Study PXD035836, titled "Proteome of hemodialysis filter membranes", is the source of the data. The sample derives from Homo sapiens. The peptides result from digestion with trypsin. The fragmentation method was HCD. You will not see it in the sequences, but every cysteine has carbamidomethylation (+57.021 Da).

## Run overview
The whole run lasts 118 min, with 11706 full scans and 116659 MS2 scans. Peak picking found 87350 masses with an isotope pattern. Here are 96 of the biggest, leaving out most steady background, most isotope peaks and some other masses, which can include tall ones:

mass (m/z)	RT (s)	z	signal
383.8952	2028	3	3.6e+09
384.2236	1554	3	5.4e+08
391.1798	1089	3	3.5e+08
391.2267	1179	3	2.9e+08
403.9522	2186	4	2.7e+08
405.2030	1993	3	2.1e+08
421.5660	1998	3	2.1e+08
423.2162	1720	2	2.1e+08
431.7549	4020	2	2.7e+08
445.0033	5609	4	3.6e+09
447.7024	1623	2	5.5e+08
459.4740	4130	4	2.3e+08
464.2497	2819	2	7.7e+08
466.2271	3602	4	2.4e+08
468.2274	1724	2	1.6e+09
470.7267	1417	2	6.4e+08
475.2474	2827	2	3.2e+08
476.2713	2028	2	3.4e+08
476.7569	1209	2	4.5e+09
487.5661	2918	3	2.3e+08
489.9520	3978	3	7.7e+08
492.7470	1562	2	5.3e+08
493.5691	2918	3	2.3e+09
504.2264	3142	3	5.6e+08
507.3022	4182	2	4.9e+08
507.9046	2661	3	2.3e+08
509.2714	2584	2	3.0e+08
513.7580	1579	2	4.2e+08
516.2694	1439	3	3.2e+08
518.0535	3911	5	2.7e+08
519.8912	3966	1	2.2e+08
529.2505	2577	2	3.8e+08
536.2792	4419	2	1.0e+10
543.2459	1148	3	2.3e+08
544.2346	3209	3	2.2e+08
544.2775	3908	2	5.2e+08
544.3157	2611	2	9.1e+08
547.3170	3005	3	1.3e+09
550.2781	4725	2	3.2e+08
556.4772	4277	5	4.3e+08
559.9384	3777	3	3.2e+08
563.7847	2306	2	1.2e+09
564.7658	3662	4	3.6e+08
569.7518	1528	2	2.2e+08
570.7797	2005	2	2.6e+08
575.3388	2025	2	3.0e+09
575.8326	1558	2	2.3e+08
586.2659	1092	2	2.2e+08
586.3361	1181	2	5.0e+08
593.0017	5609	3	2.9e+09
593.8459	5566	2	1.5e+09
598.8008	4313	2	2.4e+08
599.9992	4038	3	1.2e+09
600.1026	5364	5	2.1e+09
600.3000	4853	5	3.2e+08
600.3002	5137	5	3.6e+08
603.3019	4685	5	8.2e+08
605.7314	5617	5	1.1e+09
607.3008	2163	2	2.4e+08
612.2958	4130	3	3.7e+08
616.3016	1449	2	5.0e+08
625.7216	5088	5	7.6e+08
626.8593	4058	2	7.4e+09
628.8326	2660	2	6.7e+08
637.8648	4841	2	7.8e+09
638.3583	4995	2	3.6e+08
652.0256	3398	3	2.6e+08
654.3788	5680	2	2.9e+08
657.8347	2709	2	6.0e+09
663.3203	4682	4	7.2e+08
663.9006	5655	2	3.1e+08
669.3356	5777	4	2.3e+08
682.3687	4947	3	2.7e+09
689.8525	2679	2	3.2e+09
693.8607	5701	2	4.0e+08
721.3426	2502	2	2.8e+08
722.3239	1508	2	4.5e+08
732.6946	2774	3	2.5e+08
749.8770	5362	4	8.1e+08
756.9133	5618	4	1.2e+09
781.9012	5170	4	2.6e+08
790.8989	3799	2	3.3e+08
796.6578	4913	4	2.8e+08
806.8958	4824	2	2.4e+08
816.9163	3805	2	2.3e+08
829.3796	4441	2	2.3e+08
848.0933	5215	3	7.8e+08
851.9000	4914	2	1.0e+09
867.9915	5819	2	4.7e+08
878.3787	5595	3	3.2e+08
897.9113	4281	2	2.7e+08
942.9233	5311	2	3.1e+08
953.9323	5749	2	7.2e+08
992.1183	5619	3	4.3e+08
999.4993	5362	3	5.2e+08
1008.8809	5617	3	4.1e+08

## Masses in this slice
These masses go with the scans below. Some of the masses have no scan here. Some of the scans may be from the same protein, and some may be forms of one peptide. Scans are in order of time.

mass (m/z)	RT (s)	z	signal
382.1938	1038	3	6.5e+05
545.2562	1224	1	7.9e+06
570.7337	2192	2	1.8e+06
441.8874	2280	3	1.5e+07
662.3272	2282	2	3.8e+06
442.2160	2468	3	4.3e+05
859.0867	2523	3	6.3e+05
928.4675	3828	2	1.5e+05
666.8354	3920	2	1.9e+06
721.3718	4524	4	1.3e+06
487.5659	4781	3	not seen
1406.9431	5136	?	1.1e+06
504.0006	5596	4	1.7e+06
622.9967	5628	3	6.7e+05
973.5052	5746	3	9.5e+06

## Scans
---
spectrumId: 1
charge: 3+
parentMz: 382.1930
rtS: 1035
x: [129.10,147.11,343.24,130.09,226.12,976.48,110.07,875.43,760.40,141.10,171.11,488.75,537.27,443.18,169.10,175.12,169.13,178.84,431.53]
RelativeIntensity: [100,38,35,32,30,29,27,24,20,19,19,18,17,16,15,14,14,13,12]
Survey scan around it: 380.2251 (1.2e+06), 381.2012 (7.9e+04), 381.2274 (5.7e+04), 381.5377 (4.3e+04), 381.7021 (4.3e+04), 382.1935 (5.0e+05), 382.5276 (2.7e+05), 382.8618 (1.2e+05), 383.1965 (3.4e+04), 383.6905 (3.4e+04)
Identified fragments:
129.10 y1-H2O
147.11 y1
343.24 y3
130.09 y1-NH3
976.48 y8
875.43 y7
760.40 y6
141.10 a2
488.75 y8++
537.27 y9++
443.18 int. PTDE
169.10 b2
What it could be:
#1 APTDECKPVK - 99%
Protein: Serotransferrin (TF, P02787)

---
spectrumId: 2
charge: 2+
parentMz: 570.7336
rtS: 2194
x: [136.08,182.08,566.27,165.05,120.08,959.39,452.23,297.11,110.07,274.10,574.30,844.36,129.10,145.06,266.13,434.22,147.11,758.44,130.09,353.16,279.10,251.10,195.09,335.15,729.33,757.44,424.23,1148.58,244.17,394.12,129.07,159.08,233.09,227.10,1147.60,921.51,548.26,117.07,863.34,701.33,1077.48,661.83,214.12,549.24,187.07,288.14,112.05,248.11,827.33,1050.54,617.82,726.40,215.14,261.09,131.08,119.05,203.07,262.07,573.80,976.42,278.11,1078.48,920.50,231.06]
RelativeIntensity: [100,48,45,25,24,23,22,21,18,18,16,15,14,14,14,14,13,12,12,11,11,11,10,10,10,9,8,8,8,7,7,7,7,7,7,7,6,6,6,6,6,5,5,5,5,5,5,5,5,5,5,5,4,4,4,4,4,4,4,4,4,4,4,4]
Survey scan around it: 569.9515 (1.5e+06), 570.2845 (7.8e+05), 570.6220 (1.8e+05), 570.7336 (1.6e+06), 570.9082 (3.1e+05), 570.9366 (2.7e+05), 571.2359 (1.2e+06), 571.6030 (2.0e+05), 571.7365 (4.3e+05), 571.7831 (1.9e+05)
Identified fragments:
136.08 Imm-Y
182.08 y1
566.27 b6
959.39 b9
452.23 b5
297.11 y2
110.07 Imm-H
844.36 b8
266.13 b3
434.22 b5-H2O
353.16 b4
279.10 y2-H2O
195.09 b2
335.15 b4-H2O
729.33 b7
424.23 a5
394.12 y3-H2O
129.07 int. GA
159.08 int. AS
548.26 b6-H2O
701.33 a7
214.12 int. VN
549.24 b6-NH3
248.11 b3-H2O
827.33 b8-NH3
131.08 int. AS-CO
203.07 int. DD-CO
278.11 int. NY
231.06 int. DD
What it could be:
#1 HGASVNYDDY - 99%
Protein: Augurin (ECRG4, Q9H1Z8)

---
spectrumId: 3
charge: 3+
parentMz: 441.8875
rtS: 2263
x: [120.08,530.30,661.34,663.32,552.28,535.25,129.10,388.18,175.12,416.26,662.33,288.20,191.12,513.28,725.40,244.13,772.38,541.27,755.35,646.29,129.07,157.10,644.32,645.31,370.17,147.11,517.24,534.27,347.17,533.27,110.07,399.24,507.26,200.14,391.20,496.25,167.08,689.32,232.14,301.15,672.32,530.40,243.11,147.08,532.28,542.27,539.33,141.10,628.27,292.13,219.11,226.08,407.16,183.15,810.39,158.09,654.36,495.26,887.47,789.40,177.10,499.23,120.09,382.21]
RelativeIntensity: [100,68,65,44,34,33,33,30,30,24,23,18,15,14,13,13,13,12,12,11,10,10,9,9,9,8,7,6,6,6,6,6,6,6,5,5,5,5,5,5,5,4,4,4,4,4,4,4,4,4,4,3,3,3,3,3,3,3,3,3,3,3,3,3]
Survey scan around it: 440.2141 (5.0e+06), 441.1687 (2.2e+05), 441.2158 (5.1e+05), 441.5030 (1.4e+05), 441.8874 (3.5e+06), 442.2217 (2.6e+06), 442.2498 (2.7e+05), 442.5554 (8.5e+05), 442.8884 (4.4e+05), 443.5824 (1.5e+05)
Identified fragments:
120.08 Imm-F
530.30 y4
661.34 y5
663.32 b6
535.25 b5
388.18 b4
175.12 y1
416.26 y3
288.20 y2
513.28 y4-NH3
244.13 b2
772.38 y6-NH3
646.29 b6-NH3
644.32 y5-NH3
370.17 b4-H2O
517.24 b5-H2O
399.24 y3-NH3
507.26 a5
243.11 int. NQ
292.13 int. SGF
407.16 int. DSGF
158.09 y1-NH3
789.40 y6
What it could be:
#1 KDSGFQMNQLR - 99%
Protein: Serotransferrin (TF, P02787)

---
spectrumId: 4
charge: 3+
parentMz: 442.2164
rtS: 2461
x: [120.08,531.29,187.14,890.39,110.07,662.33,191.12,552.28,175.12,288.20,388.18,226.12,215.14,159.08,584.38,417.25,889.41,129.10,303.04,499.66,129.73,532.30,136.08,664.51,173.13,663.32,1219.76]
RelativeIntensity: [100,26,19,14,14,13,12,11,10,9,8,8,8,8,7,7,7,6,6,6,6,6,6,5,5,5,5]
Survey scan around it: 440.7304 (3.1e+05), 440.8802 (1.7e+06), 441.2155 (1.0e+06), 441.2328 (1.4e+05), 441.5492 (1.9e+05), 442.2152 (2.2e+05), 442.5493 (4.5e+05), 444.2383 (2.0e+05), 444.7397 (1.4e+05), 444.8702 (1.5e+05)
Against scan 3, the neutral mass is about 0.99 Da heavier. Shared peaks include that scan's b4, b6, y1 and y2. Moved by the same mass: scan 3's y3 to 417.25, y4 to 531.29, y5 to 662.33.
Identified fragments:
120.08 Imm-F
531.29 y4
890.39 b8-H2O
662.33 y5
175.12 y1
288.20 y2
388.18 b4
226.12 b2-H2O
417.25 y3
663.32 b6
What it could be:
#1 KDSGFQMNQ(deam)LR - 80%
#2 KDSGFQMN(deam)QLR - 20%
The doubt is over which residue is modified.
Protein: Serotransferrin (TF, P02787)

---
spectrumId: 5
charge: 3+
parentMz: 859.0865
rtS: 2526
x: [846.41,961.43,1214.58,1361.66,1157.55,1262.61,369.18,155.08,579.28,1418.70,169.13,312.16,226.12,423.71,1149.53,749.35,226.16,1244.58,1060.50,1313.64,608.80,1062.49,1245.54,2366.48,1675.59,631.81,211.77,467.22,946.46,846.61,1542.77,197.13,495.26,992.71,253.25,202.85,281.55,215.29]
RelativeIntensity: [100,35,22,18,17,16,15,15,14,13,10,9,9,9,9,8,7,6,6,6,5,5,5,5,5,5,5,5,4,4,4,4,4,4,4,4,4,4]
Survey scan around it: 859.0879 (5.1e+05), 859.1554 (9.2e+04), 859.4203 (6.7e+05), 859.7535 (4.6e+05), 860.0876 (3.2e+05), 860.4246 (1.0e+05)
Identified fragments:
846.41 y8
961.43 y9
1214.58 y12
1361.66 b14
1157.55 y11
1262.61 b13
369.18 int. GPVD
155.08 int. GP
579.28 y11++
1418.70 b15
169.13 int. PV-CO
312.16 int. PVD
423.71 y8++
1149.53 b12
749.35 y7
1244.58 b13-H2O
1060.50 y10
1313.64 y13
1062.49 b11
631.81 b13++
467.22 b10++
197.13 int. PV
What it could be:
#1 AGSPTAPVHDESLVGPVDPSSGQQSR - 90%
Protein: Receptor-type tyrosine-protein phosphatase eta (PTPRJ, Q12913)

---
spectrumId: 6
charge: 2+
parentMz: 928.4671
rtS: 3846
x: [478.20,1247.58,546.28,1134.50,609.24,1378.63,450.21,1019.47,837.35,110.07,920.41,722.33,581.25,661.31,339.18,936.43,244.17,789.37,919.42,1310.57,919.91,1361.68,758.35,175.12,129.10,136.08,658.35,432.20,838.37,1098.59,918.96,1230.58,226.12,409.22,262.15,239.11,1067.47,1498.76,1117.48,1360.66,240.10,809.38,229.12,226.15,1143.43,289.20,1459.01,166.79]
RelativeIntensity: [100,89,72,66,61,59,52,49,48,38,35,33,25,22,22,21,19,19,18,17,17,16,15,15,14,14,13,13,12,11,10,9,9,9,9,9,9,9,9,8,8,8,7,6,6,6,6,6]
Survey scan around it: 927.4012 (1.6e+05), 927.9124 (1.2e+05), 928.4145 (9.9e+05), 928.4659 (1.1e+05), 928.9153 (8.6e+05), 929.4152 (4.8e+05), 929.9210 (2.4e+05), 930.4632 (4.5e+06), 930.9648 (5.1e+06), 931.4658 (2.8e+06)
Identified fragments: no assignments
What it could be: not identified

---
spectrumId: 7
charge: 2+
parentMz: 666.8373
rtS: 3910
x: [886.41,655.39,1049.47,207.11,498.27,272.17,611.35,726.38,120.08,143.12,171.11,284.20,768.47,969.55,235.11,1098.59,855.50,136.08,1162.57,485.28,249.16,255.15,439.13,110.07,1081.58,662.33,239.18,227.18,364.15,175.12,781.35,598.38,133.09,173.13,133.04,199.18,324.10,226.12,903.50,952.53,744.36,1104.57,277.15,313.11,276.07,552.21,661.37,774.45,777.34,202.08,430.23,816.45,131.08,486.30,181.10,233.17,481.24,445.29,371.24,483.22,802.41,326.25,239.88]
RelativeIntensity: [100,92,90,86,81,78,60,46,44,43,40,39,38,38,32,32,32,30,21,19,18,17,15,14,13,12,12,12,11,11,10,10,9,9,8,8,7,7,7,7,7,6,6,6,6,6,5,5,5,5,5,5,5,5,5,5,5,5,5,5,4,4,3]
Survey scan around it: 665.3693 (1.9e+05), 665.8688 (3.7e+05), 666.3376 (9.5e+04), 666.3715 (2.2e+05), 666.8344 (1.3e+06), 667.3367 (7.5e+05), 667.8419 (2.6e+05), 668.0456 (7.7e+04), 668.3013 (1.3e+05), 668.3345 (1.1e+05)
Identified fragments:
886.41 y7
1049.47 y8
498.27 y4
272.17 y2
611.35 y5
726.38 y6
143.12 a2
171.11 b2
284.20 b3
136.08 Imm-Y
249.16 int. LY-CO
255.15 y2-NH3
439.13 int. YCD
227.18 int. LL
175.12 y1
133.04 Imm-C(cam)
199.18 int. LL-CO
324.10 int. YC
277.15 int. LY
276.07 int. CD
552.21 int. LYCD
481.24 y4-NH3
What it could be:
#1 GLLYCDLPEPR - 99%
Protein: Serotransferrin (TF, P02787)

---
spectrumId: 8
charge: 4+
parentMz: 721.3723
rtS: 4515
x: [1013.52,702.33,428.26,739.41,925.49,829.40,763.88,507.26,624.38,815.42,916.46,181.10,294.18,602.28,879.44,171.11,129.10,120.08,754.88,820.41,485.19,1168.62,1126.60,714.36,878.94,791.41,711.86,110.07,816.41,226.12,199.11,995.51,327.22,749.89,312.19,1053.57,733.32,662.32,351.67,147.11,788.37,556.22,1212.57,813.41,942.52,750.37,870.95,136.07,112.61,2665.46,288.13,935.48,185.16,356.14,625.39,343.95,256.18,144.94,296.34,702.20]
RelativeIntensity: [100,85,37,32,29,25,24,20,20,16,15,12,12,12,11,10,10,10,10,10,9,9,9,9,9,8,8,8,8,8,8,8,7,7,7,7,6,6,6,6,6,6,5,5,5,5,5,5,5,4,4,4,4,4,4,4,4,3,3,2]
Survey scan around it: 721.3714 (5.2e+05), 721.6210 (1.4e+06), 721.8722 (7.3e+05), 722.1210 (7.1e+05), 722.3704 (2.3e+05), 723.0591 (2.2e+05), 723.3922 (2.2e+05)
Identified fragments:
1013.52 y9
702.33 y6
428.26 b4
739.41 b7
925.49 b8
829.40 b15++
763.88 b14++
507.26 y9++
624.38 b6
815.42 y7
916.46 y8
181.10 int. TP-H2O
294.18 int. LPT-H2O
879.44 b16++ 13C
171.11 int. VA
129.10 y1-H2O
120.08 b2-NH3++
754.88 b14-H2O++
820.41 b15-H2O++
485.19 int. PEEE
1168.62 b10
1126.60 y10
714.36 b13++
878.94 b16++
199.11 int. TP
995.51 y9-H2O
327.22 b3
312.19 int. LPT
1053.57 b9
662.32 b12-NH3++
351.67 y6++
147.11 y1
935.48 b17++
356.14 int. PEE
256.18 b2
What it could be:
#1 RVATPVDWKDGDSVMVLPTIPEEEAK - 99%
Protein: Peroxiredoxin-6 (PRDX6, P30041)

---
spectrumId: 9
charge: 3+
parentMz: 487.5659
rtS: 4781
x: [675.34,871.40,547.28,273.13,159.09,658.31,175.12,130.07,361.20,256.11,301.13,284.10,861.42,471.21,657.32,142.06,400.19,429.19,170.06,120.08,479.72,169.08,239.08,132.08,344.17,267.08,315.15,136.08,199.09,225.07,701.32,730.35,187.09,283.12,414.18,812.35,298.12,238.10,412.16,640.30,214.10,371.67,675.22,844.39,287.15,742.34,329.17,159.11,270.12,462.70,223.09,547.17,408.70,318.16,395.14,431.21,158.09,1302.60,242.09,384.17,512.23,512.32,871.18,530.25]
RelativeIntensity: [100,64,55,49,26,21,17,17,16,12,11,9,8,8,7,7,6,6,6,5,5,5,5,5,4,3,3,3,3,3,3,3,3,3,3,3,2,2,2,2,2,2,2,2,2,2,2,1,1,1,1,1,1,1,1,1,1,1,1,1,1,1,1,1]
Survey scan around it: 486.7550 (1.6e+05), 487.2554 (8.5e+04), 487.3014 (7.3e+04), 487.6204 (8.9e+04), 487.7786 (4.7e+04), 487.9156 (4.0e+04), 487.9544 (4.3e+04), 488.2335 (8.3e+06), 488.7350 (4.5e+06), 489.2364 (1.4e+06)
Identified fragments: no assignments
What it could be: none found

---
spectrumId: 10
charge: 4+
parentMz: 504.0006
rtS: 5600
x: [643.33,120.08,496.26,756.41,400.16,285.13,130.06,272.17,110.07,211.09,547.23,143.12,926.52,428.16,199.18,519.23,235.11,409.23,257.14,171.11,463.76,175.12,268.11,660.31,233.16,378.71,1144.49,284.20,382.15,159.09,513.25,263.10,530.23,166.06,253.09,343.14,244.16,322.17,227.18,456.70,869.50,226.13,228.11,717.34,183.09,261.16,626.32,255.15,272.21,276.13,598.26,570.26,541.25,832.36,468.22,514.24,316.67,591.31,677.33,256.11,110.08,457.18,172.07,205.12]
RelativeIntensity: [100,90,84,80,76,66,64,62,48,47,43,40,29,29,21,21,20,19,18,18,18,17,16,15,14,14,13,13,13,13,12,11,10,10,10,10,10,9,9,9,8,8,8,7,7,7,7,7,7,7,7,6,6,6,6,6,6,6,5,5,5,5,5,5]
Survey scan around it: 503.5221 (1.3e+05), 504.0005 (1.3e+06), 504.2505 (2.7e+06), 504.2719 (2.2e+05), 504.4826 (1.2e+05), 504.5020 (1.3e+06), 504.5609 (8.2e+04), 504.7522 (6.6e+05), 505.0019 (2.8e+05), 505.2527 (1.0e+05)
Identified fragments:
643.33 y5
120.08 Imm-F
496.26 y4
756.41 y6
400.16 b3
285.13 b2
272.17 y2
110.07 Imm-H
547.23 b4
143.12 int. LG-CO
926.52 y8
428.16 int. GDS(-h2o)W
199.18 int. IL-CO
519.23 a4
235.11 int. FS
409.23 y3
257.14 a2
171.11 int. LG
463.76 y8++
175.12 y1
660.31 b5
233.16 int. FL-CO
378.71 y6++
1144.49 b10
284.20 int. GIL
382.15 b3-H2O
159.09 Imm-W
513.25 int. HDFL
263.10 int. DF
253.09 int. HD
322.17 y5++
227.18 int. IL
869.50 y7
228.11 int. S(-h2o)W-CO
717.34 b6
261.16 int. FL
255.15 y2-NH3
832.36 b7
591.31 y10++
677.33 y12++
256.11 int. S(-h2o)W
205.12 y3++
What it could be:
#1 FHDFLGDS(-h2o)WGILFSHPR - 85%
Protein: Peroxiredoxin-6 (PRDX6, P30041)

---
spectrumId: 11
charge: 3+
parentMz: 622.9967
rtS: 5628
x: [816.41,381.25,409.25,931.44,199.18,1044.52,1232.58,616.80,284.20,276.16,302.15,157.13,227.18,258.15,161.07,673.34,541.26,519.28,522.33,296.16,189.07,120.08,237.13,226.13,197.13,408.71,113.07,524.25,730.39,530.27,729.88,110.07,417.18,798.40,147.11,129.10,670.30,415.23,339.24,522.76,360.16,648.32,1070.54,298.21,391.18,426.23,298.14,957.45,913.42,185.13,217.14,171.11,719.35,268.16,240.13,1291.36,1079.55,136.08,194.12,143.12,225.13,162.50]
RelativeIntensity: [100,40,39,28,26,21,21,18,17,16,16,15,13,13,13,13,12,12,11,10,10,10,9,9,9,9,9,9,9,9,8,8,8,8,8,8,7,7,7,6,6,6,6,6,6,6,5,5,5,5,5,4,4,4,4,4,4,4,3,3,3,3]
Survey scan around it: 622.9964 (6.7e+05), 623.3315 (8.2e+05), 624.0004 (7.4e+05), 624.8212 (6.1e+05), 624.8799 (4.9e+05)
Identified fragments:
816.41 y7
381.25 a4
409.25 b4
931.44 y8
199.18 int. IL-CO
1044.52 y9
1232.58 y11
616.80 y11++
284.20 int. LLG
276.16 y2
302.15 int. LGM
157.13 int. LA-CO
227.18 int. IL
258.15 y2-H2O
161.07 int. GM-CO
673.34 y12++
541.26 int. PAEKD
519.28 y4
522.33 b5
296.16 b3
189.07 int. GM
197.13 a2
408.71 y7++
729.88 y13++
417.18 int. GMLD
798.40 y7-H2O
147.11 y1
129.10 y1-H2O
522.76 y9++
648.32 y5
298.21 int. LAI
391.18 y3
298.14 int. PAE
913.42 y8-H2O
185.13 int. LA
171.11 int. LG
719.35 y6
268.16 a3
143.12 int. LG-CO
225.13 b2
What it could be:
#1 (pyro)-ELAILLGMLDPAEKDEK - 75%
Protein: Peroxiredoxin-6 (PRDX6, P30041), if the peptide is right

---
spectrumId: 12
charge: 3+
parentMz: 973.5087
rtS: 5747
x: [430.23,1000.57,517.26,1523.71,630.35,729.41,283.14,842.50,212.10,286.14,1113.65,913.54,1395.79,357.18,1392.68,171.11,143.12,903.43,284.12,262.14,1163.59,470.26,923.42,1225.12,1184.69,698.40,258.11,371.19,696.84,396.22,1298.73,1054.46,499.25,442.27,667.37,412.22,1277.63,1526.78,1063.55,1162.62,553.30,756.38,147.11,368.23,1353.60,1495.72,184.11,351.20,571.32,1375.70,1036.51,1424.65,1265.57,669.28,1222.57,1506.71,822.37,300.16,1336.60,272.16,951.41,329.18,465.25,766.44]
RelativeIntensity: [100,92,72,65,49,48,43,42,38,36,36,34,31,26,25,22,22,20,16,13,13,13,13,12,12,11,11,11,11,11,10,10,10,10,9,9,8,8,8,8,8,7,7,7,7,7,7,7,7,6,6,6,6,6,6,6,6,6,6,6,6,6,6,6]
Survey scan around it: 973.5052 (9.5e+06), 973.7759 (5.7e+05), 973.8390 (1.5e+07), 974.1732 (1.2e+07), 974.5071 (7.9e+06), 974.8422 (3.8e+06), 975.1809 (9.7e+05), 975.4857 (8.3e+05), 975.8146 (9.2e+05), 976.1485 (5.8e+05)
Identified fragments:
630.35 b12-H2O++
171.11 b2
143.12 a2
284.12 y2
470.26 b5
1225.12 y22++
442.27 a5
147.11 y1
What it could be:
#1 GLALDGKLKHEDTNLASSTIIRP(ox)GMDK + a sodium ion in place of a proton (+21.982 Da) (site open) - 25%
#2 GLALDGKLKHEDTNLASSTIIRPGM(ox)DK plus a sodium ion in place of a proton (+21.982 Da), site not determined - 10%
The doubt is over which residue is modified.
Protein: Arrestin-C (ARR3, P36575), if the peptide is right

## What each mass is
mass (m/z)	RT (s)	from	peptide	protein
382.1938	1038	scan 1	APTDECKPVK	TF
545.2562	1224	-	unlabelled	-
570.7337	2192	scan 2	HGASVNYDDY	ECRG4
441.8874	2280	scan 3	KDSGFQMNQLR	TF
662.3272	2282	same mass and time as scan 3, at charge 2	KDSGFQMNQLR	TF
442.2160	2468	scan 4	KDSGFQMNQ(deam)LR (site uncertain)	TF
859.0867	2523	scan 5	AGSPTAPVHDESLVGPVDPSSGQQSR	PTPRJ
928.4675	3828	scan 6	unlabelled	-
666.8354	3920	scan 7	GLLYCDLPEPR	TF
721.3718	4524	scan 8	RVATPVDWKDGDSVMVLPTIPEEEAK	PRDX6
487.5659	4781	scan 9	unlabelled	-
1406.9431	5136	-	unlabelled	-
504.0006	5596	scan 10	FHDFLGDS(-h2o)WGILFSHPR	PRDX6
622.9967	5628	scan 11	(pyro)-ELAILLGMLDPAEKDEK (uncertain)	PRDX6, if the peptide is right
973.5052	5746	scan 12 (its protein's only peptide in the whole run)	GLALDGKLKHEDTNLASSTIIRP(ox)GMDK with a sodium ion in place of a proton (+21.982 Da) (unlocalised) (only a guess)	ARR3, if the peptide is right (rests on one peptide)

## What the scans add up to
- Scans 1, 3, 4 and 7: 3 peptides of Serotransferrin (TF, P02787). These scans cover residues 122-132, 152-162 and 353-362 of its 698 residues.
- Scans 8 and 10: 2 peptides of Peroxiredoxin-6 (PRDX6, P30041). These scans cover residues 25-41 and 174-199 of its 224 residues. Scan 11 may belong here too.